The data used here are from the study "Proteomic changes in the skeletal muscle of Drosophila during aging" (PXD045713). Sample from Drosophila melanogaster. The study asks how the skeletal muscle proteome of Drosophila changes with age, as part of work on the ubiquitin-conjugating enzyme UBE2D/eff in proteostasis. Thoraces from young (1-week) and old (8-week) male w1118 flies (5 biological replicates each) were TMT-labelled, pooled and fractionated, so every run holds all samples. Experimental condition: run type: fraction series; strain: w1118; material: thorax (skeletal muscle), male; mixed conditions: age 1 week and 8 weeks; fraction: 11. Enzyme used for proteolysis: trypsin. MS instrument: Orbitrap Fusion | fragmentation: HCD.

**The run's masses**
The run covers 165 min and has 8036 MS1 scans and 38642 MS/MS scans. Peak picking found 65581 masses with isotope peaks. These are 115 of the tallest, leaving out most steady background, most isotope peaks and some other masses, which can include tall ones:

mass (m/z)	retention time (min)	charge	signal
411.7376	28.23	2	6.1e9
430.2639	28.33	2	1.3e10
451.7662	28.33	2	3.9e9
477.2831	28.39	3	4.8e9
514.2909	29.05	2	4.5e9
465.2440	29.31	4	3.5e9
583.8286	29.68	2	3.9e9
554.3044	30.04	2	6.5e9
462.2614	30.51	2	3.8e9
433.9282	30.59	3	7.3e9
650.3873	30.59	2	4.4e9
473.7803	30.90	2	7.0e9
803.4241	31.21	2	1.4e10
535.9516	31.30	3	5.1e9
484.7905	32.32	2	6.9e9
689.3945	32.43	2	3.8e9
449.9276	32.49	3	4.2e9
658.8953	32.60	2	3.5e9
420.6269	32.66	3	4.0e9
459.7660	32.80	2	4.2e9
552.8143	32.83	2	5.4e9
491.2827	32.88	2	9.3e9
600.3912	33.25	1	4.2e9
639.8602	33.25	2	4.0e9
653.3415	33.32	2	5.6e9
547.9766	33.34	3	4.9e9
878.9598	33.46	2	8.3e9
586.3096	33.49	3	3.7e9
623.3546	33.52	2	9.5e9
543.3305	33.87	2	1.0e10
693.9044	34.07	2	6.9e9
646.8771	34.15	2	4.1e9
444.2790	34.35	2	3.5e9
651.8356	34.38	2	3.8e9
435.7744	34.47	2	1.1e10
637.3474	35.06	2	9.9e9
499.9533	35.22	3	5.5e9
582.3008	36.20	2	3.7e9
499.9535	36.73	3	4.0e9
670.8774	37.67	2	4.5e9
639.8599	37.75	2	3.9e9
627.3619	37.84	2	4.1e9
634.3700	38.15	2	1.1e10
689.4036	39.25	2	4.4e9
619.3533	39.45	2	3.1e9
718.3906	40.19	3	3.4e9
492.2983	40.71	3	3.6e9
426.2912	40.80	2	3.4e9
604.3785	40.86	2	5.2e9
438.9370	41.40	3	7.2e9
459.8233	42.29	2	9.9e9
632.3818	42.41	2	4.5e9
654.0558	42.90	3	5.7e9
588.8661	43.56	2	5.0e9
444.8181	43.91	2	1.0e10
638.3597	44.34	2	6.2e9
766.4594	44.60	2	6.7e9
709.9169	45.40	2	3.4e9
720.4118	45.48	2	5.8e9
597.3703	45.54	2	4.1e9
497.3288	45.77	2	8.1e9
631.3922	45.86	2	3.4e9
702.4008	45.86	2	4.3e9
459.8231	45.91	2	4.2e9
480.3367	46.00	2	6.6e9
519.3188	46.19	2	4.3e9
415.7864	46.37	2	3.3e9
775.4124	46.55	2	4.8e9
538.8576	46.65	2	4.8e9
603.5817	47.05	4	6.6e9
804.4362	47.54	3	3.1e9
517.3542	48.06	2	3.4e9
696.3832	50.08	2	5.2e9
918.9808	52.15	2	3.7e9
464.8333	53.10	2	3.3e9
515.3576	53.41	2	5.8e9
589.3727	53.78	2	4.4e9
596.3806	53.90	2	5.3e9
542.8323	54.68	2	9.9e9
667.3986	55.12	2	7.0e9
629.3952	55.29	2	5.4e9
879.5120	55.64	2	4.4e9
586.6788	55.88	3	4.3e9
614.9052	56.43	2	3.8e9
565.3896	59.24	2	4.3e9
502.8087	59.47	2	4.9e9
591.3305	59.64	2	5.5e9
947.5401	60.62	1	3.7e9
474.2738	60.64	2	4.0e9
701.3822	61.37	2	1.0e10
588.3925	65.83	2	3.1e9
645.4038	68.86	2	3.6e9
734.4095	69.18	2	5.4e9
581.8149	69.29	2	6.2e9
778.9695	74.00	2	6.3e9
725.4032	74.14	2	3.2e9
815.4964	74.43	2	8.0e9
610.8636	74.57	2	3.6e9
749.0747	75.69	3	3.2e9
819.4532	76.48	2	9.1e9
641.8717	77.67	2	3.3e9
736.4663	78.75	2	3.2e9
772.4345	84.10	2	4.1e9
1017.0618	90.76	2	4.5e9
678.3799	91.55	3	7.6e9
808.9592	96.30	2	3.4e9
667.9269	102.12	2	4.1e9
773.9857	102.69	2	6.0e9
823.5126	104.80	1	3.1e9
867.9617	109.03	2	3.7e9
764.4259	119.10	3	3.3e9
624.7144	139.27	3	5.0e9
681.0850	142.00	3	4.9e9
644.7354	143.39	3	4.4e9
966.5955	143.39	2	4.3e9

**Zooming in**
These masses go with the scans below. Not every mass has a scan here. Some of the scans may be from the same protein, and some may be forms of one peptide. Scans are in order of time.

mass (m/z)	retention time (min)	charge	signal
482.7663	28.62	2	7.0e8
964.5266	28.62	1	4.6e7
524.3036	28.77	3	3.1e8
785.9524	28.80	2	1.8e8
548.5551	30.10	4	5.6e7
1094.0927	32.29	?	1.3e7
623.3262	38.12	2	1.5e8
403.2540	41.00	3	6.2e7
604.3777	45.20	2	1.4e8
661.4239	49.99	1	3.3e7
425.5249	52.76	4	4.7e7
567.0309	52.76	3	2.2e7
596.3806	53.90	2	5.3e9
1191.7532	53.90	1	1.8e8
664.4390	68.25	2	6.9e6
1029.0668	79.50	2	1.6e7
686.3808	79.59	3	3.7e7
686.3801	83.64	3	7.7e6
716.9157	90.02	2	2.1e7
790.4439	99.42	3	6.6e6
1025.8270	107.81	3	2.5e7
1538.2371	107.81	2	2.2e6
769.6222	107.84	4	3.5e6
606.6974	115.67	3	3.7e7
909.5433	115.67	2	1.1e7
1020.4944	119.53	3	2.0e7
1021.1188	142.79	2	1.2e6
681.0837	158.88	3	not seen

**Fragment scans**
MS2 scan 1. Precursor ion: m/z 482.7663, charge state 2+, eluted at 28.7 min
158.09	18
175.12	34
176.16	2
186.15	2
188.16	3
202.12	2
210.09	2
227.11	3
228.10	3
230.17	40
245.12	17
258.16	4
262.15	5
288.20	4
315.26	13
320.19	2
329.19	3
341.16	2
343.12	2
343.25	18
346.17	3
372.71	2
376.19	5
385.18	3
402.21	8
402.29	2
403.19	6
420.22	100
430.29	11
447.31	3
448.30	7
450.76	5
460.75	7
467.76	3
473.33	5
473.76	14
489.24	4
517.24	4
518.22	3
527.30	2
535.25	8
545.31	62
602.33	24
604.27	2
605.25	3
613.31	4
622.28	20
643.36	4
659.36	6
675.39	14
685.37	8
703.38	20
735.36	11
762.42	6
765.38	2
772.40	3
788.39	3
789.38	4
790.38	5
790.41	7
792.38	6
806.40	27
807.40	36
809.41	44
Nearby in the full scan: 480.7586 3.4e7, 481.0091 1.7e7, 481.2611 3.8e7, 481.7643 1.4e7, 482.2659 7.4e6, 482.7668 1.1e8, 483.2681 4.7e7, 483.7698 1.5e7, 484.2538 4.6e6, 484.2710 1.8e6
Peak assignments:
158.09 y(1)-17
175.12 y(1)
230.17 intact tag
245.12 y(2)-17
262.15 y(2)
315.26 a(1)
343.25 b(1)
346.17 y(3)-17
402.21 y(4)-18
402.29 a(2)
403.19 y(4)-17
420.22 y(4)
430.29 b(2)
473.76 prec-18^2
517.24 y(5)-18
518.22 y(5)-17
527.30 b(3)-18
535.25 y(5)
545.31 b(3)
602.33 b(4)
604.27 y(6)-18
605.25 y(6)-17
622.28 y(6)
675.39 a(5)
685.37 b(5)-18
703.38 b(5)
762.42 a(6)
772.40 b(6)-18
790.41 b(6)
Possible peptides: {"[+229.1629]-LSDGTSR": "firm, 99%"}
From: Adult cuticle protein 65Aa (Acp65Aa, P91941)

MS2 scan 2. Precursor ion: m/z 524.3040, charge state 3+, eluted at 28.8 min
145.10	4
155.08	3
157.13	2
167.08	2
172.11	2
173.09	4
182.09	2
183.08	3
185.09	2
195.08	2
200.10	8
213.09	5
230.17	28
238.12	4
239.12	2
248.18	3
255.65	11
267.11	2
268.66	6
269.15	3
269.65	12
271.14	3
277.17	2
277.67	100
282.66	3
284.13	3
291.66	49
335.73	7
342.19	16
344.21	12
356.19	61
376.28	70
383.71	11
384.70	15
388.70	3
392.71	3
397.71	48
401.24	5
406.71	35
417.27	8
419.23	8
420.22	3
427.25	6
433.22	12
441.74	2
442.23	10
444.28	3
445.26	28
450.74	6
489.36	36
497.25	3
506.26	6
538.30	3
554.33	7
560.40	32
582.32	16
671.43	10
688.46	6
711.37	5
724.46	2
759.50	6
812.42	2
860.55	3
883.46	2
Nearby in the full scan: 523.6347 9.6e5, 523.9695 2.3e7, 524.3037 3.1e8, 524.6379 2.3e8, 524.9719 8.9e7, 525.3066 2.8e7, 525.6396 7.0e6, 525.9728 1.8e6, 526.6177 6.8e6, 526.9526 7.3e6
Peak assignments:
145.10 internal TA-28
155.08 internal TA-18
172.11 internal AQ-28
173.09 internal TA
200.10 internal AQ
230.17 intact tag
239.12 internal TH
267.11 internal HE
271.14 internal AQA
282.66 b(3)-18^2
291.66 b(3)^2
344.21 b(1)
356.19 b(4)^2
376.28 y(1)
397.71 b(5)-18^2
406.71 b(5)^2
417.27 a(2)
427.25 b(2)-18
433.22 b(6)-18^2
442.23 b(6)^2
445.26 b(2)
489.36 y(2)
497.25 b(7)-18^2
506.26 b(7)^2
554.33 a(3)
560.40 y(3)
582.32 b(3)
671.43 y(4)-17
688.46 y(4)
711.37 b(4)
759.50 y(5)
812.42 b(5)
860.55 y(6)
883.46 b(6)
Possible peptides: {"[+229.1629]-NTHETAQAIK[+229.1629]": "firm, 99%"}
From: Large ribosomal subunit protein uL22 (RpL17, Q9W3W8)

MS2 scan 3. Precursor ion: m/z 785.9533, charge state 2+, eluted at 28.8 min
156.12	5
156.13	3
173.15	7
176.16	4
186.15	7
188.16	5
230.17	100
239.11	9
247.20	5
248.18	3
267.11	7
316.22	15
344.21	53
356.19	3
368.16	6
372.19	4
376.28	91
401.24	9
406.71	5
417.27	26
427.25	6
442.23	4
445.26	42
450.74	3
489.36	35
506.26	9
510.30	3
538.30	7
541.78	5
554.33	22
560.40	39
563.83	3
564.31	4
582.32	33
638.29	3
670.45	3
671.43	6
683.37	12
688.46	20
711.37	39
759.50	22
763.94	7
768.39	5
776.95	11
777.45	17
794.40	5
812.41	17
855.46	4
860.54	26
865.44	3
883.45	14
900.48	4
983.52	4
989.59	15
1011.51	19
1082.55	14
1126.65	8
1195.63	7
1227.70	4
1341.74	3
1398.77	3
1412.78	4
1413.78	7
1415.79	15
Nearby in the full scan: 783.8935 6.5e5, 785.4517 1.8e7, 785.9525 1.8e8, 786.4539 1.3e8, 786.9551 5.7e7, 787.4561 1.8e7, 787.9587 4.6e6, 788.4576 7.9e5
Same neutral mass as scan 2, in a different charge state and at about the same time. Recurring here: that scan's b(6)^2, b(7)^2, y(1), y(2), y(3), y(4), y(5) and y(6).
Peak assignments:
230.17 intact tag
239.11 internal TH
267.11 internal HE
316.22 a(1)
344.21 b(1)
368.16 internal THE
372.19 internal TAQA
376.28 y(1)
406.71 b(5)^2
417.27 a(2)
427.25 b(2)-18
442.23 b(6)^2
445.26 b(2)
489.36 y(2)
506.26 b(7)^2
541.78 b(8)^2
554.33 a(3)
560.40 y(3)
563.83 y(8)^2
564.31 b(3)-18
582.32 b(3)
670.45 y(4)-18
671.43 y(4)-17
683.37 a(4)
688.46 y(4)
711.37 b(4)
759.50 y(5)
776.95 prec-18^2
777.45 prec-17^2
794.40 b(5)-18
812.41 b(5)
855.46 a(6)
860.54 y(6)
865.44 b(6)-18
883.45 b(6)
983.52 a(7)
989.59 y(7)
1011.51 b(7)
1082.55 b(8)
1126.65 y(8)
1195.63 b(9)
1227.70 y(9)
Possible peptides: {"[+229.1629]-NTHETAQAIK[+229.1629]": "firm, 99%"}
From: Large ribosomal subunit protein uL22 (RpL17, Q9W3W8)

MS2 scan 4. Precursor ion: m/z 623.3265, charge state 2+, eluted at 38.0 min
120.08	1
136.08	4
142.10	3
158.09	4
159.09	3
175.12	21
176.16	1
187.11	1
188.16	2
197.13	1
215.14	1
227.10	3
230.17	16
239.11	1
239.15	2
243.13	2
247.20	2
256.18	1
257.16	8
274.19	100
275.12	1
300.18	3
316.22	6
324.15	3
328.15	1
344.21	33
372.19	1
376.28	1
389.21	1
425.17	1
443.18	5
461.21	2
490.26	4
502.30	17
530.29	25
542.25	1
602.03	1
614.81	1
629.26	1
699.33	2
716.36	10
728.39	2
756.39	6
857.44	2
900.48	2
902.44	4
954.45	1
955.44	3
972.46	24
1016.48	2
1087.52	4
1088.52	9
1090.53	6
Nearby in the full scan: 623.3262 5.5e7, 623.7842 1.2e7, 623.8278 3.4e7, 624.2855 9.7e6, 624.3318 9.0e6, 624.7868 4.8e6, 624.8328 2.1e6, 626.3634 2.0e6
Peak assignments:
158.09 y(1)-17
159.09 immonium W
175.12 y(1)
227.10 internal PE
230.17 intact tag
256.18 y(2)-18
257.16 y(2)-17
274.19 y(2)
316.22 a(1)
328.15 internal PET
344.21 b(1)
372.19 y(3)-17
389.21 y(3)
443.18 internal PETD
490.26 y(4)
502.30 a(2)
530.29 b(2)
542.25 internal PETDV
614.81 prec-17^2
699.33 y(6)-17
716.36 y(6)
728.39 a(4)
756.39 b(4)
857.44 b(5)
902.44 y(7)
954.45 b(6)-18
955.44 b(6)-17
972.46 b(6)
Possible peptides: {"[+229.1629]-NWPETDVR": "firm, 99%"}
From: Malic enzyme (Men, Q9NIW2)

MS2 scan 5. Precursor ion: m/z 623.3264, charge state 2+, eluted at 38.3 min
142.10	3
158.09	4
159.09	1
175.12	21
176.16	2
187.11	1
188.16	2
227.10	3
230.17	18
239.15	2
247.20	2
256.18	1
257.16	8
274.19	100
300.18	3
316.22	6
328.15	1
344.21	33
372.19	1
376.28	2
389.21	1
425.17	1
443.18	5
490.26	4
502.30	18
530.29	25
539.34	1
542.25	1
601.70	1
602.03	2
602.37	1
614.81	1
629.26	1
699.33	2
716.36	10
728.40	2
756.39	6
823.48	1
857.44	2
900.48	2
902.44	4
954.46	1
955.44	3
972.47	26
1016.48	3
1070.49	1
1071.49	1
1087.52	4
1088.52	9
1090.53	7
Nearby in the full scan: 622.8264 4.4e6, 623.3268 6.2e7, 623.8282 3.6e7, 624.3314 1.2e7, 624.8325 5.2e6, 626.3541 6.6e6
Same precursor as scan 4 and at about the same time. Shared peaks include that scan's b(5), b(6), y(1), y(2), y(3), y(4), y(6) and y(7).
Peak assignments:
158.09 y(1)-17
159.09 immonium W
175.12 y(1)
227.10 internal PE
230.17 intact tag
256.18 y(2)-18
257.16 y(2)-17
274.19 y(2)
316.22 a(1)
328.15 internal PET
344.21 b(1)
372.19 y(3)-17
389.21 y(3)
443.18 internal PETD
490.26 y(4)
502.30 a(2)
530.29 b(2)
542.25 internal PETDV
614.81 prec-17^2
699.33 y(6)-17
716.36 y(6)
728.40 a(4)
756.39 b(4)
857.44 b(5)
902.44 y(7)
954.46 b(6)-18
955.44 b(6)-17
972.47 b(6)
Possible peptides: {"[+229.1629]-NWPETDVR": "firm, 99%"}
From: Malic enzyme (Men, Q9NIW2)

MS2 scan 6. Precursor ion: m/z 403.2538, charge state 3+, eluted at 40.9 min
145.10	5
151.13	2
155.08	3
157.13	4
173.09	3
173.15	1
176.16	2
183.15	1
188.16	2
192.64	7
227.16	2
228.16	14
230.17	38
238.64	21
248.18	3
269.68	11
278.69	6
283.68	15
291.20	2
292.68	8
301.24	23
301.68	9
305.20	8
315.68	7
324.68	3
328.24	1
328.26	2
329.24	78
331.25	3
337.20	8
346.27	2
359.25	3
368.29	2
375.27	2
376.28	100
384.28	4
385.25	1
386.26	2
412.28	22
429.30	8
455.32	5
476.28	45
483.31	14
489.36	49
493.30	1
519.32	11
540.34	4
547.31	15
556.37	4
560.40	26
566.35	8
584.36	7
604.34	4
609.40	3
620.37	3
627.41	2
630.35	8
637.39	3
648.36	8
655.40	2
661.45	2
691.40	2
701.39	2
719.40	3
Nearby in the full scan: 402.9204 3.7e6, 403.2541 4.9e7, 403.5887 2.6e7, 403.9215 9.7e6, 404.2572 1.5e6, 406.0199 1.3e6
Peak assignments:
145.10 internal AT-28
155.08 internal AT-18
173.09 internal AT
230.17 intact tag
301.24 a(1)
329.24 b(1)
359.25 y(1)-17
376.28 y(1)
412.28 b(2)-64
476.28 b(2)
483.31 b(3)-64
489.36 y(2)
519.32 a(3)
547.31 b(3)
560.40 y(3)
584.36 b(4)-64
620.37 a(4)
630.35 b(4)-18
648.36 b(4)
655.40 b(5)-64
661.45 y(4)
691.40 a(5)
701.39 b(5)-18
719.40 b(5)
Possible peptides: {"[+229.1629]-VM[+15.9949]ATALK[+229.1629]": "firm, 99%"}
From: ATP synthase subunit O, mitochondrial (ATPsynO, Q24439)

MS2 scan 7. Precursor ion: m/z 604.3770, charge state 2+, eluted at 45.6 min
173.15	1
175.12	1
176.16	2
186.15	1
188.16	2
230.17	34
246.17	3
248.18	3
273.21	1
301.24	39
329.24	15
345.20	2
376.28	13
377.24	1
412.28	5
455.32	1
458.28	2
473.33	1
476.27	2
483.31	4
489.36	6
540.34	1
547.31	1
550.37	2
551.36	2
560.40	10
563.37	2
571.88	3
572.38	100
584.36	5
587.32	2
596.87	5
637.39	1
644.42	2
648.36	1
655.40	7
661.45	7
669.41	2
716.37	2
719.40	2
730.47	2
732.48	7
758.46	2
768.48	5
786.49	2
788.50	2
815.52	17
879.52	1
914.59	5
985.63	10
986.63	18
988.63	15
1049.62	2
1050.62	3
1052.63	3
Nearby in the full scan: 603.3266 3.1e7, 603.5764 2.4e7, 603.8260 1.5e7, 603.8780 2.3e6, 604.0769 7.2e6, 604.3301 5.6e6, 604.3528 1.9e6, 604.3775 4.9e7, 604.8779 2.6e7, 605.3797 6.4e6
The same neutral mass as scan 6, in a different charge state, but 5 min later. The peaks in common include that scan's b(2), b(3), b(4), b(5), y(1), y(2), y(3) and y(4).
Peak assignments:
230.17 intact tag
301.24 a(1)
329.24 b(1)
376.28 y(1)
412.28 b(2)-64
476.27 b(2)
483.31 b(3)-64
489.36 y(2)
547.31 b(3)
560.40 y(3)
572.38 prec-64^2
584.36 b(4)-64
644.42 y(4)-17
648.36 b(4)
655.40 b(5)-64
661.45 y(4)
719.40 b(5)
732.48 y(5)
768.48 b(6)-64
815.52 y(6)-64
879.52 y(6)
Possible peptides: {"[+229.1629]-VM[+15.9949]ATALK[+229.1629]": "firm, 99%"}
From: ATP synthase subunit O, mitochondrial (ATPsynO, Q24439)

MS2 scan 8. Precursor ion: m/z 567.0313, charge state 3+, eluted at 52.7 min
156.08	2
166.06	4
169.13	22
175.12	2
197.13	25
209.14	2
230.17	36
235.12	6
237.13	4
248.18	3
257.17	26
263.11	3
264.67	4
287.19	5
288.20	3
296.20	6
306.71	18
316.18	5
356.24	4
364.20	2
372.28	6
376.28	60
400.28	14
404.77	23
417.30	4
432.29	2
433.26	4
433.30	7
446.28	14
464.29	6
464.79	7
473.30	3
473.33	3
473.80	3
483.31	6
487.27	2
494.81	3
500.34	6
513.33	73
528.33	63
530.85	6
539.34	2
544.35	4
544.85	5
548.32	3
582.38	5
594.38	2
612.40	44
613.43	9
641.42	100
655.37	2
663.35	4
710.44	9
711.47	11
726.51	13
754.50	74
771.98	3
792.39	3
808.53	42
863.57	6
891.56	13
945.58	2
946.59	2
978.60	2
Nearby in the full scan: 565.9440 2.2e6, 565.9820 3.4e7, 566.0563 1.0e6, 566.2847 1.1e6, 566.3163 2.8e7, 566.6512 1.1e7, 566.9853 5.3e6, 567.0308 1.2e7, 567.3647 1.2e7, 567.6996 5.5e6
Peak assignments:
169.13 internal PV-28
197.13 internal PV
209.14 internal VH-28
230.17 intact tag
235.12 internal HP
237.13 internal VH
257.17 y(2)^2
287.19 b(1)
296.20 internal PVV
306.71 y(3)^2
356.24 y(4)^2
372.28 a(2)
376.28 y(1)
400.28 b(2)
404.77 y(5)^2
433.26 internal HPVV
446.28 b(6)^2
473.30 y(6)^2
473.80 y(6)^2 13C
494.81 b(7)^2
500.34 a(3)
513.33 y(2)
528.33 b(3)
544.35 b(8)^2
612.40 y(3)
613.43 a(4)
641.42 b(4)
711.47 y(4)
726.51 a(5)
754.50 b(5)
808.53 y(5)
863.57 a(6)
891.56 b(6)
945.58 y(6)
946.59 y(6) 13C
Possible peptides: {"[+229.1629]-GIQLIHPVVHK[+229.1629]": "firm, 99%"}
From: GH04973p (Dmel\CG10194, Q9VIV6)

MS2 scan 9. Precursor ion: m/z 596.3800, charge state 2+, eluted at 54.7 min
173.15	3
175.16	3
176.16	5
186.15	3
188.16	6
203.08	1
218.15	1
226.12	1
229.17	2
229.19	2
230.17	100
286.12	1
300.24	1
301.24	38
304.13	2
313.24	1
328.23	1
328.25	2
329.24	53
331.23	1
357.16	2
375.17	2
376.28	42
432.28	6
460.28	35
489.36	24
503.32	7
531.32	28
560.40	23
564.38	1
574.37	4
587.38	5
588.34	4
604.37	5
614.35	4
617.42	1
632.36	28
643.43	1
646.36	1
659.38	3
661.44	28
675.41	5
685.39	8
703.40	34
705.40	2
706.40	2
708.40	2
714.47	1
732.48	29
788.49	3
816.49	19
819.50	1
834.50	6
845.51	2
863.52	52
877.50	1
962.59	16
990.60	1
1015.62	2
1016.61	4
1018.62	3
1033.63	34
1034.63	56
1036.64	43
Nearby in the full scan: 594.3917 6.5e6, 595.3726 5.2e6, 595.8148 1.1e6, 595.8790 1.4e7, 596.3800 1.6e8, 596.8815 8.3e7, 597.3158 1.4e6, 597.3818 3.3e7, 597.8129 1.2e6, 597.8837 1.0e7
Relative to scan 7, this peptide measures about 15.99 Da lighter. Recurring here: that scan's b(1), y(1), y(2), y(3), y(4) and y(5). Shifted by that mass: scan 7's b(2) to 460.28, b(3) to 531.32, b(4) to 632.36, b(5) to 703.40, y(6) to 863.52.
Peak assignments:
203.08 internal MA
230.17 intact tag
286.12 internal MAT-18
301.24 a(1)
304.13 internal MAT
329.24 b(1)
375.17 internal MATA
376.28 y(1)
432.28 a(2)
460.28 b(2)
489.36 y(2)
503.32 a(3)
531.32 b(3)
560.40 y(3)
587.38 prec-18^2
604.37 a(4)
614.35 b(4)-18
632.36 b(4)
643.43 y(4)-18
661.44 y(4)
675.41 a(5)
685.39 b(5)-18
703.40 b(5)
714.47 y(5)-18
732.48 y(5)
788.49 a(6)
816.49 b(6)
845.51 y(6)-18
863.52 y(6)
Possible peptides: {"[+229.1629]-VMATALK[+229.1629]": "firm, 99%"}
From: ATP synthase subunit O, mitochondrial (ATPsynO, Q24439)

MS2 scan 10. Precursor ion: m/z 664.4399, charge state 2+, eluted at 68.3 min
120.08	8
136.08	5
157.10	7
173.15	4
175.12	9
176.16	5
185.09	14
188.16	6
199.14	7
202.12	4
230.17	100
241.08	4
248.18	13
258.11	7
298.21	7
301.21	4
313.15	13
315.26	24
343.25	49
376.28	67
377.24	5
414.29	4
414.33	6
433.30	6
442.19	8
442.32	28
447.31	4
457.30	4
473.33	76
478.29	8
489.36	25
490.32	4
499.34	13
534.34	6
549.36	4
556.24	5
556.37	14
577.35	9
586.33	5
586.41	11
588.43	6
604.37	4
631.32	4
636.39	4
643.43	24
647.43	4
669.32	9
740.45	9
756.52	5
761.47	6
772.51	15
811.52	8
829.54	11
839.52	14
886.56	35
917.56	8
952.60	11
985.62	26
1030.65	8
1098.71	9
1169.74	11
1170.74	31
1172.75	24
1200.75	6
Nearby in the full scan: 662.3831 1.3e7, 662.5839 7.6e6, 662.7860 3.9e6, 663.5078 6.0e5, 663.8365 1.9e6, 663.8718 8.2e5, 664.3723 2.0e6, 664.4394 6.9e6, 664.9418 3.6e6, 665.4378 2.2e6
Peak assignments:
157.10 internal VG
185.09 internal PS
230.17 intact tag
315.26 a(1)
343.25 b(1)
376.28 y(1)
414.33 a(2)
442.32 b(2)
489.36 y(2)
499.34 b(3)
556.37 b(4)
588.43 y(3)
740.45 b(6)
772.51 y(5)
811.52 y(6)-18
829.54 y(6)
839.52 b(7)
886.56 y(7)
952.60 b(8)
985.62 y(8)
Possible peptides: {"[+229.1629]-LVGGPSVIK[+229.1629]": "firm, 99%"}
From: UDP-glucuronic acid decarboxylase 1 (Uxs, Q9VSE8)

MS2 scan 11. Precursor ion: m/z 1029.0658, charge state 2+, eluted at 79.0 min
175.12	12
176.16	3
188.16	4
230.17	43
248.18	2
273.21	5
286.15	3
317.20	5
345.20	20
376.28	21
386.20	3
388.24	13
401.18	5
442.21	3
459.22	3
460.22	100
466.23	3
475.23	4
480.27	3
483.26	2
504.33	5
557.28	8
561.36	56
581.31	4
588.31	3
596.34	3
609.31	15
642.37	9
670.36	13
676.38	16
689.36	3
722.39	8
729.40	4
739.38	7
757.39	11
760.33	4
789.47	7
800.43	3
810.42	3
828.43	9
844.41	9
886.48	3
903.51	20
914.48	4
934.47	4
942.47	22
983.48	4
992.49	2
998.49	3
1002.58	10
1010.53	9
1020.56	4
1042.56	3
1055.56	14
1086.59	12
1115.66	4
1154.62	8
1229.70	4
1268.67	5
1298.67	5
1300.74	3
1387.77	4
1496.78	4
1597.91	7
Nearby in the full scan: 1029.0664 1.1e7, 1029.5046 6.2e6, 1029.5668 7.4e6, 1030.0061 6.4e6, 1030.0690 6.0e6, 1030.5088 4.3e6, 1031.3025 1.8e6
Peak assignments:
230.17 intact tag
317.20 a(1)
345.20 b(1)
376.28 y(1)
386.20 internal LSAN
442.21 b(2)-18
460.22 b(2)
483.26 internal PLSAN
504.33 y(2)
557.28 b(3)
561.36 y(3)
596.34 internal PLSANL
642.37 y(10)-17^2
670.36 b(4)
676.38 y(4)
729.40 a(5)
739.38 b(5)-18
757.39 b(5)
789.47 y(5)
800.43 a(6)
810.42 b(6)-18
828.43 b(6)
886.48 y(6)-17
903.51 y(6)
914.48 a(7)
942.47 b(7)
1002.58 y(7)
1020.56 prec-17^2
1055.56 b(8)
1115.66 y(8)
1154.62 b(9)
1229.70 y(9)
1268.67 b(10)
1300.74 y(10)
1387.77 y(11)
1496.78 b(12)
1597.91 y(13)
Possible peptides: {"[+229.1629]-DDPLSANLVNIDGQK[+229.1629]": "firm, 99%"}
From: Probable cytochrome P450 6a20 (Cyp6a20, Q9V773)

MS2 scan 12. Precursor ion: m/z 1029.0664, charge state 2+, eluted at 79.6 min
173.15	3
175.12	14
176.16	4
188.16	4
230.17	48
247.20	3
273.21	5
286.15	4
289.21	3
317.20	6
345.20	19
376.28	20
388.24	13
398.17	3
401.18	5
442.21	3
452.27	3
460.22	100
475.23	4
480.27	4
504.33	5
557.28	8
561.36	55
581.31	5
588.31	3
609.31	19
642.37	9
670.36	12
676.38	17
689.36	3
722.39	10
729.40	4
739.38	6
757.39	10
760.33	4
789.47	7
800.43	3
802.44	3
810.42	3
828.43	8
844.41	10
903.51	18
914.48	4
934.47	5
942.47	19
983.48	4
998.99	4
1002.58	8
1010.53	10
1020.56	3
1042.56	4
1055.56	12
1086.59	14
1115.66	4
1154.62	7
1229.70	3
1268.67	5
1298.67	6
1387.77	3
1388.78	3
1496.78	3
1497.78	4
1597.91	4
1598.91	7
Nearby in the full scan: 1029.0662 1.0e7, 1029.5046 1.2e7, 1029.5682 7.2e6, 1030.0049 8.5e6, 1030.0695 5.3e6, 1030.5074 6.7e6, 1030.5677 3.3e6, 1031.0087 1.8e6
Same precursor as scan 11. Shared peaks include scan 11's y(4), y(5), y(6), y(7), y(8), y(9), y(11) and y(13).
Peak assignments:
230.17 intact tag
317.20 a(1)
345.20 b(1)
376.28 y(1)
442.21 b(2)-18
460.22 b(2)
504.33 y(2)
557.28 b(3)
561.36 y(3)
642.37 y(10)-17^2
670.36 b(4)
676.38 y(4)
729.40 a(5)
739.38 b(5)-18
757.39 b(5)
789.47 y(5)
800.43 a(6)
810.42 b(6)-18
828.43 b(6)
903.51 y(6)
914.48 a(7)
942.47 b(7)
1002.58 y(7)
1020.56 prec-17^2
1055.56 b(8)
1115.66 y(8)
1154.62 b(9)
1229.70 y(9)
1268.67 b(10)
1387.77 y(11)
1388.78 y(11) 13C
1496.78 b(12)
1497.78 b(12) 13C
1597.91 y(13)
1598.91 y(13) 13C
Possible peptides: {"[+229.1629]-DDPLSANLVNIDGQK[+229.1629]": "firm, 99%"}
From: Probable cytochrome P450 6a20 (Cyp6a20, Q9V773)

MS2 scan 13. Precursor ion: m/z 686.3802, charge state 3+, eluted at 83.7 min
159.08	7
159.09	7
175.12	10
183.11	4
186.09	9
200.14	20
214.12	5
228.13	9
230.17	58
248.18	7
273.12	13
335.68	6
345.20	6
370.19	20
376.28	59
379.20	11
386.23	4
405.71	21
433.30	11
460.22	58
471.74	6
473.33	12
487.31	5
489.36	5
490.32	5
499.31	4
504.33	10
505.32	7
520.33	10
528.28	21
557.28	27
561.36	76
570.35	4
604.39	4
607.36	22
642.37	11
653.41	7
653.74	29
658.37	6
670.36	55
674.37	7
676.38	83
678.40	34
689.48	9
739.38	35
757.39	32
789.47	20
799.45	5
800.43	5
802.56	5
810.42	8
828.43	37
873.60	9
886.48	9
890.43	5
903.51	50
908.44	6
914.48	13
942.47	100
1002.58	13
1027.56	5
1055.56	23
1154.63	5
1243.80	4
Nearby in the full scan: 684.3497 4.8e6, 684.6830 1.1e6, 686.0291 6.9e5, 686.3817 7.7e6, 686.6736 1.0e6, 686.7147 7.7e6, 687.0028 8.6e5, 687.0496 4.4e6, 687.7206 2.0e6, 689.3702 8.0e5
Same neutral mass as scan 12, at another charge, but 4 min later. Shared peaks include that scan's b(9), y(1), y(2), y(3), y(4), y(5), y(6) and y(7).
Peak assignments:
159.08 internal SA
186.09 internal AN
200.14 internal NL-28
214.12 internal VN
228.13 internal NL
230.17 intact tag
273.12 internal SAN
345.20 b(1)
376.28 y(1)
386.23 y(5)-18^2
460.22 b(2)
487.31 y(2)-17
504.33 y(2)
557.28 b(3)
561.36 y(3)
642.37 y(10)-17^2
658.37 y(4)-18
670.36 b(4)
676.38 y(4)
739.38 b(5)-18
757.39 b(5)
789.47 y(5)
799.45 y(13)^2
800.43 a(6)
810.42 b(6)-18
828.43 b(6)
886.48 y(6)-17
903.51 y(6)
914.48 a(7)
942.47 b(7)
1002.58 y(7)
1027.56 a(8)
1055.56 b(8)
1154.63 b(9)
Possible peptides: {"[+229.1629]-DDPLSANLVNIDGQK[+229.1629]": "firm, 99%"}
From: Probable cytochrome P450 6a20 (Cyp6a20, Q9V773)

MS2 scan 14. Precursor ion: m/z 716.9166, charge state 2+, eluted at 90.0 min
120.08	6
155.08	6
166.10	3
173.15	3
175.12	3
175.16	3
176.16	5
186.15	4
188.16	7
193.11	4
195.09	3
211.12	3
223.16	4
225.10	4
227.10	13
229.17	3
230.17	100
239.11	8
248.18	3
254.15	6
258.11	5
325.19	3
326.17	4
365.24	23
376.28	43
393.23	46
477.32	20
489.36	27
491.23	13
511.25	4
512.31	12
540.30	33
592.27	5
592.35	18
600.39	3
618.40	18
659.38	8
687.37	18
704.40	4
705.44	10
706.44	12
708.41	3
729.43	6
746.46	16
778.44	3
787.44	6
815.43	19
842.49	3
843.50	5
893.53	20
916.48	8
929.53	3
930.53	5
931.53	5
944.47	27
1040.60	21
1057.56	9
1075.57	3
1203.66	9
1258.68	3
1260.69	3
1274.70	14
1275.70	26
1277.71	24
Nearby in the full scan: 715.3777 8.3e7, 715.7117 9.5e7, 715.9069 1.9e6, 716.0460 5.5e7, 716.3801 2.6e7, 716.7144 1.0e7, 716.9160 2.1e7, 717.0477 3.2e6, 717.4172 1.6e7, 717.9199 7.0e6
Peak assignments:
120.08 immonium F
230.17 intact tag
258.11 internal QE
365.24 a(1)
376.28 y(1)
393.23 b(1)
489.36 y(2)
512.31 a(2)
540.30 b(2)
600.39 y(3)-18
618.40 y(3)
659.38 a(3)
687.37 b(3)
708.41 prec-17^2
729.43 y(4)-17
746.46 y(4)
787.44 a(4)
815.43 b(4)
893.53 y(5)
916.48 a(5)
944.47 b(5)
1040.60 y(6)
1057.56 b(6)
Possible peptides: {"[+229.1629]-YFFQELK[+229.1629]": "firm, 99%"}
From: Protein disabled (Dab, P98081)

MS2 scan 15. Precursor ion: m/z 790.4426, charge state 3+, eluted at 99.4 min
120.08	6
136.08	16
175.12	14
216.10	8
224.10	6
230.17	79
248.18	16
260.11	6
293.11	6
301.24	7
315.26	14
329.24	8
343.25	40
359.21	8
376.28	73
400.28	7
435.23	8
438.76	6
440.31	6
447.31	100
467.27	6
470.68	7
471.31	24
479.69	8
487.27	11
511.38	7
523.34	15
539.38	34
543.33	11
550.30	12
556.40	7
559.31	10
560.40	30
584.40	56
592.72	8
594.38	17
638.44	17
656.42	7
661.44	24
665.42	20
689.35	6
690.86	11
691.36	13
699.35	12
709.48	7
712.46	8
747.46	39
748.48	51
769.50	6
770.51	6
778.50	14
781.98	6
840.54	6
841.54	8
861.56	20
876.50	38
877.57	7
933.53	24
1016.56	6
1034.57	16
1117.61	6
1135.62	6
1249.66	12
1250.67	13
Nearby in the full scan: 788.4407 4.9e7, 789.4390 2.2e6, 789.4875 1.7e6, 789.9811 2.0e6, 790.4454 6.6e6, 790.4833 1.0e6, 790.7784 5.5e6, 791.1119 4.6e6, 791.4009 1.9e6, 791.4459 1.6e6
Peak assignments:
136.08 immonium Y
216.10 internal TN
230.17 intact tag
260.11 internal MQ
293.11 internal YE
315.26 a(1)
343.25 b(1)
376.28 y(1)
400.28 b(2)
447.31 y(2)
471.31 b(3)
556.40 a(4)
560.40 y(3)
584.40 b(4)
661.44 y(4)
747.46 b(5)
748.48 y(5)
861.56 y(6)
876.50 b(6)
933.53 b(7)
1016.56 b(8)-18
1034.57 b(8)
1117.61 b(9)-18
1135.62 b(9)
1249.66 b(10)
1250.67 b(10) 13C
Possible peptides: {"[+229.1629]-IGAIYEGTTNMQLSTIAK[+229.1629]": "firm, 99%"}
From: Short/branched chain specific acyl-CoA dehydrogenase, mitochondrial (CG3902, Q95U46)

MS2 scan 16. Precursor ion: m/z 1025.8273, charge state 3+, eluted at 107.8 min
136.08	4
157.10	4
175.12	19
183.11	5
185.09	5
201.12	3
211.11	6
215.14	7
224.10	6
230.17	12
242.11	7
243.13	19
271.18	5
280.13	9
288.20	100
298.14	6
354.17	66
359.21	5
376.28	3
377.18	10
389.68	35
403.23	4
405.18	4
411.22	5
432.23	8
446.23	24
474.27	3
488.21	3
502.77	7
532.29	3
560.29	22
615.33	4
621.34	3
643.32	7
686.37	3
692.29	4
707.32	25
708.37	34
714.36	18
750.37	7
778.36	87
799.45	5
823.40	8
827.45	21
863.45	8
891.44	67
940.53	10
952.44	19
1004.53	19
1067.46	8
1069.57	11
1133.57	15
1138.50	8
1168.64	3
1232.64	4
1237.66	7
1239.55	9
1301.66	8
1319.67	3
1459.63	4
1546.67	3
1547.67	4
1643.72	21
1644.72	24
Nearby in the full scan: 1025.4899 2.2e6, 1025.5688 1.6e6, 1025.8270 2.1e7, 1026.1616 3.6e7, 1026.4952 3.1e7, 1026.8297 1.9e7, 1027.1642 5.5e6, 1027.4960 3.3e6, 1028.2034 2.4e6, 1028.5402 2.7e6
Peak assignments:
136.08 immonium Y
157.10 internal PS-28
175.12 y(1)
183.11 internal SL-18
185.09 internal PS
201.12 internal SL
215.14 internal LE-28
224.10 internal PSG-18
230.17 intact tag
242.11 internal PSG
243.13 internal LE
271.18 y(2)-17
288.20 y(2)
359.21 b(1)
403.23 y(3)
405.18 internal PSGY
474.27 y(4)
532.29 a(3)
560.29 b(3)
621.34 y(5)
643.32 b(4)-64
707.32 b(4)
708.37 y(6)
714.36 b(5)-64
750.37 a(5)
778.36 b(5)
823.40 y(7)
827.45 b(6)-64
863.45 a(6)
891.44 b(6)
940.53 b(7)-64
952.44 y(8)
1004.53 b(7)
1067.46 y(9)
1069.57 b(8)-64
1133.57 b(8)
1138.50 y(10)
1168.64 b(9)-64
1232.64 b(9)
1239.55 y(11)
1301.66 b(10)-18
1319.67 b(10)
1459.63 y(13)
1546.67 y(14)
1547.67 y(14) 13C
1643.72 y(15)
1644.72 y(15) 13C
Possible peptides: {"[+229.1629]-ESNM[+15.9949]AILEVSLPSGYTADEDSFADIR": "firm, 99%"}
From: TEP1-F (Tep4, M9PDR0)

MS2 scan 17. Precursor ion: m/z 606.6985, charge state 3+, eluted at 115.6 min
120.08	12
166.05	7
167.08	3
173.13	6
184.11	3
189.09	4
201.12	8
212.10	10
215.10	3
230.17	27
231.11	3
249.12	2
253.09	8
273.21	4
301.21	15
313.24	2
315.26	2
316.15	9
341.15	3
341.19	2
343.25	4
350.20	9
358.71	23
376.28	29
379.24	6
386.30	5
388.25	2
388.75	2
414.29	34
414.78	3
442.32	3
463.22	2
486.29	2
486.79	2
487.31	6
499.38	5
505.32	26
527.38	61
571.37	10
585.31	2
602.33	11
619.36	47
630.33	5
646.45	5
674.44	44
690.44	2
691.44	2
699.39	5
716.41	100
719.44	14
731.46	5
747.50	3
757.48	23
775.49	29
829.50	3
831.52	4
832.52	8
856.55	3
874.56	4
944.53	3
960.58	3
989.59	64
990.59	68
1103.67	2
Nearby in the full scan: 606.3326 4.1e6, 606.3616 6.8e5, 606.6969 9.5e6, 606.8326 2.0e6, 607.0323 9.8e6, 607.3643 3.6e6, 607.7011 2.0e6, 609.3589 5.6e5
Peak assignments:
120.08 immonium F
173.13 internal TV-28
184.11 internal PN-28
201.12 internal TV
212.10 internal PN
215.10 internal VD
230.17 intact tag
231.11 internal FT-18
249.12 internal FT
273.21 a(1)
301.21 b(1)
316.15 internal TVD
341.15 internal PNE
350.20 y(4)-17^2
358.71 y(4)^2
376.28 y(1)
386.30 a(2)
414.29 b(2)
463.22 internal FTVD
487.31 y(2)-18
499.38 a(3)
505.32 y(2)
527.38 b(3)
602.33 y(3)-17
619.36 y(3)
646.45 a(4)
674.44 b(4)
699.39 y(4)-17
716.41 y(4)
747.50 a(5)
757.48 b(5)-18
775.49 b(5)
829.50 y(5)
856.55 b(6)-18
874.56 b(6)
944.53 y(6)
989.59 b(7)
990.59 b(7) 13C
Possible peptides: {"[+229.1629]-ALLFTVDIPNEK[+229.1629]": "firm, 99%"}
From: Beta galactosidase, isoform A (Gal, Q9VMJ5)

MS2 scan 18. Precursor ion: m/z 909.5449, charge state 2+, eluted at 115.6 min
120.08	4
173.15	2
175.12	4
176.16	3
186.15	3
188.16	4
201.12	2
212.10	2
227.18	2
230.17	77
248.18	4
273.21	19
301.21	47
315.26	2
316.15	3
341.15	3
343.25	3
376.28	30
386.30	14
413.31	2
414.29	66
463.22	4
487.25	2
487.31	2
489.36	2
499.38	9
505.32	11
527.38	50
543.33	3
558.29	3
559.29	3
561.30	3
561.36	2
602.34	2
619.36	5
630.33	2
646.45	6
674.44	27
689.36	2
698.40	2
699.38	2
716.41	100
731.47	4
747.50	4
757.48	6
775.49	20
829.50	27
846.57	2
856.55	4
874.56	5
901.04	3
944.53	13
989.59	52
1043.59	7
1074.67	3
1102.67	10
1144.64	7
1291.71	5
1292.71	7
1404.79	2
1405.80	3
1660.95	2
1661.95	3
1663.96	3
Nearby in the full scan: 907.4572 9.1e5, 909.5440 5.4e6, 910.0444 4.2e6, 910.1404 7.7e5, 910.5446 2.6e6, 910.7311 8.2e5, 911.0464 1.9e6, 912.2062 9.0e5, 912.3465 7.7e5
Same neutral mass as scan 17, in a different charge state and at about the same time. The peaks in common include scan 17's b(6), b(7), y(1), y(2), y(3), y(4), y(5) and y(6).
Peak assignments:
120.08 immonium F
201.12 internal TV
212.10 internal PN
227.18 internal LL
230.17 intact tag
273.21 a(1)
301.21 b(1)
316.15 internal TVD
341.15 internal PNE
376.28 y(1)
386.30 a(2)
414.29 b(2)
463.22 internal FTVD
487.31 y(2)-18
499.38 a(3)
505.32 y(2)
527.38 b(3)
602.34 y(3)-17
619.36 y(3)
646.45 a(4)
674.44 b(4)
698.40 y(4)-18
699.38 y(4)-17
716.41 y(4)
747.50 a(5)
757.48 b(5)-18
775.49 b(5)
829.50 y(5)
846.57 a(6)
856.55 b(6)-18
874.56 b(6)
944.53 y(6)
989.59 b(7)
1043.59 y(7)
1074.67 a(8)
1102.67 b(8)
1144.64 y(8)
1291.71 y(9)
1292.71 y(9) 13C
1404.79 y(10)
1405.80 y(10) 13C
Possible peptides: {"[+229.1629]-ALLFTVDIPNEK[+229.1629]": "firm, 99%"}
From: Beta galactosidase, isoform A (Gal, Q9VMJ5)

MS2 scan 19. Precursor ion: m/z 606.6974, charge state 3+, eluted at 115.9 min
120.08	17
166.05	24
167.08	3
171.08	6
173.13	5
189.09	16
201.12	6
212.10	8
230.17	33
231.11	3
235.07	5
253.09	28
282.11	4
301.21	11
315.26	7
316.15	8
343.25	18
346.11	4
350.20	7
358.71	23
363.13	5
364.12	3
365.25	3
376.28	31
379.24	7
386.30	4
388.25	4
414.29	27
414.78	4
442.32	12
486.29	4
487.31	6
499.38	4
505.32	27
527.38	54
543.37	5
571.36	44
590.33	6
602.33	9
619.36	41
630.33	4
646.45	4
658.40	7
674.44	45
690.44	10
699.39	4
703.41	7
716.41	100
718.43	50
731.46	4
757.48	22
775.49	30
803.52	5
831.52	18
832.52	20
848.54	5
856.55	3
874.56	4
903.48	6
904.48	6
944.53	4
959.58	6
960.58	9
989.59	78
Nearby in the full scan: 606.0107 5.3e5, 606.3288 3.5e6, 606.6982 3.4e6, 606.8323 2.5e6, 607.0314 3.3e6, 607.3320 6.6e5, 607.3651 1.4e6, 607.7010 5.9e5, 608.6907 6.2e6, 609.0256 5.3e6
Same precursor as scan 17 and at about the same time. Shared peaks include that scan's b(6), b(7), y(1), y(2), y(3), y(4), y(4)^2 and y(6).
Peak assignments:
120.08 immonium F
173.13 internal TV-28
201.12 internal TV
212.10 internal PN
230.17 intact tag
301.21 b(1)
316.15 internal TVD
350.20 y(4)-17^2
358.71 y(4)^2
376.28 y(1)
386.30 a(2)
414.29 b(2)
487.31 y(2)-18
499.38 a(3)
505.32 y(2)
527.38 b(3)
602.33 y(3)-17
619.36 y(3)
646.45 a(4)
674.44 b(4)
699.39 y(4)-17
716.41 y(4)
757.48 b(5)-18
775.49 b(5)
856.55 b(6)-18
874.56 b(6)
944.53 y(6)
989.59 b(7)
Possible peptides: {"[+229.1629]-ALLFTVDIPNEK[+229.1629]": "firm, 99%"}
From: Beta galactosidase, isoform A (Gal, Q9VMJ5)

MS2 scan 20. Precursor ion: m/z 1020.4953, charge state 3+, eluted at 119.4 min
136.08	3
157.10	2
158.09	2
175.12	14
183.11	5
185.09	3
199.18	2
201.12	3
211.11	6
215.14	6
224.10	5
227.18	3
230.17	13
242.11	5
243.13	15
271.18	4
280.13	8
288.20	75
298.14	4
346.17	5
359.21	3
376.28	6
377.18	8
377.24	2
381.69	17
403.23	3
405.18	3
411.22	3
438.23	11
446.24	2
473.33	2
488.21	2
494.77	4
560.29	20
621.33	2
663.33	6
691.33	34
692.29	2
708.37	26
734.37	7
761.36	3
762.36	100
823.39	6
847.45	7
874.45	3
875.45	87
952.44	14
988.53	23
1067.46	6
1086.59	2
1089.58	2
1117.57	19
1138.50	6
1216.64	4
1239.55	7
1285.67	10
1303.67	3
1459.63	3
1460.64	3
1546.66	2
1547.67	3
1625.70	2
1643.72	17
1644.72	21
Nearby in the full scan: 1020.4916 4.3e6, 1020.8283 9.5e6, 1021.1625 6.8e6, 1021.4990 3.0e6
Compared with scan 16, this peptide measures about 16.00 Da lighter. The peaks in common include that scan's y(7), y(8), y(9), y(10), y(11), y(13), y(14) and y(15). Shifted by that mass: that scan's b(4) to 691.33, b(5) to 762.36, b(6) to 875.45, b(7) to 988.53, b(8) to 1117.57.
Peak assignments:
136.08 immonium Y
157.10 internal PS-28
158.09 y(1)-17
175.12 y(1)
183.11 internal SL-18
185.09 internal PS
199.18 internal IL-28
201.12 internal SL
215.14 internal LE-28
224.10 internal PSG-18
227.18 internal IL
230.17 intact tag
242.11 internal PSG
243.13 internal LE
271.18 y(2)-17
288.20 y(2)
359.21 b(1)
403.23 y(3)
405.18 internal PSGY
446.24 b(2)
560.29 b(3)
621.33 y(5)
663.33 a(4)
691.33 b(4)
708.37 y(6)
734.37 a(5)
762.36 b(5)
823.39 y(7)
847.45 a(6)
875.45 b(6)
952.44 y(8)
988.53 b(7)
1067.46 y(9)
1089.58 a(8)
1117.57 b(8)
1138.50 y(10)
1216.64 b(9)
1239.55 y(11)
1285.67 b(10)-18
1303.67 b(10)
1459.63 y(13)
1460.64 y(13) 13C
1546.66 y(14)
1547.67 y(14) 13C
1625.70 y(15)-18
1643.72 y(15)
1644.72 y(15) 13C
Possible peptides: {"[+229.1629]-ESNMAILEVSLPSGYTADEDSFADIR": "firm, 99%"}
From: TEP1-F (Tep4, M9PDR0)

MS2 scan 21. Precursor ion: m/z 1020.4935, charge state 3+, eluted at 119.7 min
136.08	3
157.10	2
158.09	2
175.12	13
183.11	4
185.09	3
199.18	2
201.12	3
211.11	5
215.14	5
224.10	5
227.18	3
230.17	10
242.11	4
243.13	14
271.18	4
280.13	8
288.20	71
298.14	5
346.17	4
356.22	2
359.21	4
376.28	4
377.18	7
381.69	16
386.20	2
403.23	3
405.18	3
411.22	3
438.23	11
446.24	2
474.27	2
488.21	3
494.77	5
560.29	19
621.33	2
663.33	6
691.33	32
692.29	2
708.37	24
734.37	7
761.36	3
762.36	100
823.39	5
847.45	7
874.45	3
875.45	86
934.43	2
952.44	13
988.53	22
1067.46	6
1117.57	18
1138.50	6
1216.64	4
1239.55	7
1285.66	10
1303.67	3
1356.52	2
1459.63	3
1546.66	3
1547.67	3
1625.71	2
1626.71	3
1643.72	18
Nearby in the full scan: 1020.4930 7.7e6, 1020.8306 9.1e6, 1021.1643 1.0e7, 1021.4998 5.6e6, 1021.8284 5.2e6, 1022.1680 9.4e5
Same precursor as scan 20 and at about the same time. Recurring here: that scan's y(7), y(8), y(9), y(10), y(11), y(13), y(14) and y(15).
Peak assignments:
136.08 immonium Y
157.10 internal PS-28
158.09 y(1)-17
175.12 y(1)
183.11 internal SL-18
185.09 internal PS
199.18 internal IL-28
201.12 internal SL
215.14 internal LE-28
224.10 internal PSG-18
227.18 internal IL
230.17 intact tag
242.11 internal PSG
243.13 internal LE
271.18 y(2)-17
288.20 y(2)
356.22 internal ILE
359.21 b(1)
386.20 y(3)-17
403.23 y(3)
405.18 internal PSGY
446.24 b(2)
474.27 y(4)
560.29 b(3)
621.33 y(5)
663.33 a(4)
691.33 b(4)
708.37 y(6)
734.37 a(5)
762.36 b(5)
823.39 y(7)
847.45 a(6)
875.45 b(6)
934.43 y(8)-18
952.44 y(8)
988.53 b(7)
1067.46 y(9)
1117.57 b(8)
1138.50 y(10)
1216.64 b(9)
1239.55 y(11)
1285.66 b(10)-18
1303.67 b(10)
1459.63 y(13)
1546.66 y(14)
1547.67 y(14) 13C
1625.71 y(15)-18
1626.71 y(15)-18 13C
1643.72 y(15)
Possible peptides: {"[+229.1629]-ESNMAILEVSLPSGYTADEDSFADIR": "firm, 99%"}
From: TEP1-F (Tep4, M9PDR0)

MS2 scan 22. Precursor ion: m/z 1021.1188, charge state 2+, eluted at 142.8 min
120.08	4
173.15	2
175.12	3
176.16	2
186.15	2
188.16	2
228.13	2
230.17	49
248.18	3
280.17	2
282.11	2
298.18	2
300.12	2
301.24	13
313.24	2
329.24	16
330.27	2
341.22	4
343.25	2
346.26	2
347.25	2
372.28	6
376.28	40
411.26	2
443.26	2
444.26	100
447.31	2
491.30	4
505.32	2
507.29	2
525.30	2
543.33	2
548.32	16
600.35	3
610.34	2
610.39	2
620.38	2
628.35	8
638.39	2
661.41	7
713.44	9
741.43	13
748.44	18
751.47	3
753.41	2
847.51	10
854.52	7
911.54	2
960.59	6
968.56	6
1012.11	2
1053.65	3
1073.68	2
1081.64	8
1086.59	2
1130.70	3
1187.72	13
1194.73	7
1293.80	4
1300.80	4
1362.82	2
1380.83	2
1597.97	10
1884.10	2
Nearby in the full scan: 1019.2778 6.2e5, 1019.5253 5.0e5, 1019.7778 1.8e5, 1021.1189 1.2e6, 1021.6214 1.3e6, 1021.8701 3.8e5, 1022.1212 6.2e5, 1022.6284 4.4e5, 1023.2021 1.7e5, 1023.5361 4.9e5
Peak assignments:
228.13 internal IGG
230.17 intact tag
280.17 internal PSI-18
282.11 internal DPS-18
298.18 internal PSI
300.12 internal DPS
301.24 a(1)
329.24 b(1)
341.22 internal IIGG
376.28 y(1)
411.26 internal PSII
444.26 b(2)
491.30 y(2)
525.30 internal PSIIGG
548.32 y(3)
600.35 a(4)
610.34 b(4)-18
628.35 b(4)
661.41 y(4)
713.44 a(5)
741.43 b(5)
748.44 y(5)
847.51 y(6)
854.52 b(6)
911.54 b(7)
960.59 y(7)
968.56 b(8)
1012.11 prec-18^2
1053.65 a(9)
1073.68 y(8)
1081.64 b(9)
1130.70 y(9)
1187.72 y(10)
1194.73 b(10)
1293.80 b(11)
1300.80 y(11)
1362.82 b(12)-18
1380.83 b(12)
1597.97 y(14)
Possible peptides: {"[+229.1629]-VDPSIIGGLIVSIGDK[+229.1629]": "firm, 99%"}
From: ATP synthase subunit O, mitochondrial (ATPsynO, Q24439)

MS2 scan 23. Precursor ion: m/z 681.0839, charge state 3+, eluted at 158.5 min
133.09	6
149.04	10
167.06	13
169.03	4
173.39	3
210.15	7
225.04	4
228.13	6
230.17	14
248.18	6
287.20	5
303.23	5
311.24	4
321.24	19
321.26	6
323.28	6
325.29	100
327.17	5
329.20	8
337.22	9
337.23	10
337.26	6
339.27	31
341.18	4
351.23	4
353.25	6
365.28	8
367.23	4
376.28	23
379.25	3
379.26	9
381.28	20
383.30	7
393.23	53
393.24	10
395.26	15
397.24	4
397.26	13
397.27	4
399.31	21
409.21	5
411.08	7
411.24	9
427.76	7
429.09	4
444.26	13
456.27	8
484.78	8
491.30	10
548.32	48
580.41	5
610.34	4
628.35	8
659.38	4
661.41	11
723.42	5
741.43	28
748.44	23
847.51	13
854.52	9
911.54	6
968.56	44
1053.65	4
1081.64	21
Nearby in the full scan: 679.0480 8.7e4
The same neutral mass as scan 22, at another charge, but 16 min later. Recurring here: scan 22's b(8), b(9), y(1), y(2), y(3), y(4), y(5) and y(6).
Peak assignments:
228.13 internal IGG
230.17 intact tag
376.28 y(1)
444.26 b(2)
491.30 y(2)
548.32 y(3)
610.34 b(4)-18
628.35 b(4)
661.41 y(4)
723.42 b(5)-18
741.43 b(5)
748.44 y(5)
847.51 y(6)
854.52 b(6)
911.54 b(7)
968.56 b(8)
1053.65 a(9)
1081.64 b(9)
Possible peptides: {"[+229.1629]-VDPSIIGGLIVSIGDK[+229.1629]": "firm, 99%"}
From: ATP synthase subunit O, mitochondrial (ATPsynO, Q24439)

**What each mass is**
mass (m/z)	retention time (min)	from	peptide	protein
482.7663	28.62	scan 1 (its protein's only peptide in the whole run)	[+229.1629]-LSDGTSR	Acp65Aa (rests on one peptide)
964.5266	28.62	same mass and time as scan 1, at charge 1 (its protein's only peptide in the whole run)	[+229.1629]-LSDGTSR	Acp65Aa (rests on one peptide)
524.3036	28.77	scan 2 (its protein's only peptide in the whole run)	[+229.1629]-NTHETAQAIK[+229.1629]	RpL17 (rests on one peptide)
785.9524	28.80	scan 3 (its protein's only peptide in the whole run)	[+229.1629]-NTHETAQAIK[+229.1629]	RpL17 (rests on one peptide)
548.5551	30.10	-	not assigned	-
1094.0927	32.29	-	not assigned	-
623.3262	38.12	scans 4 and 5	[+229.1629]-NWPETDVR	Men
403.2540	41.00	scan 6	[+229.1629]-VM[+15.9949]ATALK[+229.1629]	ATPsynO
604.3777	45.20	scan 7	[+229.1629]-VM[+15.9949]ATALK[+229.1629]	ATPsynO
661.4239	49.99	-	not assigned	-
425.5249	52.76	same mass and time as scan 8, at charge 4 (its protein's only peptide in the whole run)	[+229.1629]-GIQLIHPVVHK[+229.1629]	GH04973p (Q9VIV6) (rests on one peptide)
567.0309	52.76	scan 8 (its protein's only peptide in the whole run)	[+229.1629]-GIQLIHPVVHK[+229.1629]	GH04973p (Q9VIV6) (rests on one peptide)
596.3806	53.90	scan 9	[+229.1629]-VMATALK[+229.1629]	ATPsynO
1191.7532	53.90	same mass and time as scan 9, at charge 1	[+229.1629]-VMATALK[+229.1629]	ATPsynO
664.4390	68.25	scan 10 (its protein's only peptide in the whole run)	[+229.1629]-LVGGPSVIK[+229.1629]	Uxs (rests on one peptide)
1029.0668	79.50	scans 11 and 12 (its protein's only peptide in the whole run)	[+229.1629]-DDPLSANLVNIDGQK[+229.1629]	Cyp6a20 (rests on one peptide)
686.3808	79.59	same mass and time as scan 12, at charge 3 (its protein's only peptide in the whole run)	[+229.1629]-DDPLSANLVNIDGQK[+229.1629]	Cyp6a20 (rests on one peptide)
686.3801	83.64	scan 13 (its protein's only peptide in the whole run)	[+229.1629]-DDPLSANLVNIDGQK[+229.1629]	Cyp6a20 (rests on one peptide)
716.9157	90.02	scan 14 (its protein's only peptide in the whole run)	[+229.1629]-YFFQELK[+229.1629]	Dab (rests on one peptide)
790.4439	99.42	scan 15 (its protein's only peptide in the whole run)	[+229.1629]-IGAIYEGTTNMQLSTIAK[+229.1629]	Short/branched chain specific acyl-CoA dehydrogenase, mitochondrial (Q95U46) (rests on one peptide)
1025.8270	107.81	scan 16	[+229.1629]-ESNM[+15.9949]AILEVSLPSGYTADEDSFADIR	Tep4
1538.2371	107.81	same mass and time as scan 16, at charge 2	[+229.1629]-ESNM[+15.9949]AILEVSLPSGYTADEDSFADIR	Tep4
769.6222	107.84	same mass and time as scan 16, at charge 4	[+229.1629]-ESNM[+15.9949]AILEVSLPSGYTADEDSFADIR	Tep4
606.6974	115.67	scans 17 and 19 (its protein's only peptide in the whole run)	[+229.1629]-ALLFTVDIPNEK[+229.1629]	Gal (rests on one peptide)
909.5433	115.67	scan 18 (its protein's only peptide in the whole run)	[+229.1629]-ALLFTVDIPNEK[+229.1629]	Gal (rests on one peptide)
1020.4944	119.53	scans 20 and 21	[+229.1629]-ESNMAILEVSLPSGYTADEDSFADIR	Tep4
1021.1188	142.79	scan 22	[+229.1629]-VDPSIIGGLIVSIGDK[+229.1629]	ATPsynO
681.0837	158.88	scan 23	[+229.1629]-VDPSIIGGLIVSIGDK[+229.1629]	ATPsynO

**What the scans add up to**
- Scans 6, 7, 9, 22 and 23: 2 peptides of ATP synthase subunit O, mitochondrial (ATPsynO, Q24439). These scans cover residues 83-89 and 173-188 of its 209 residues.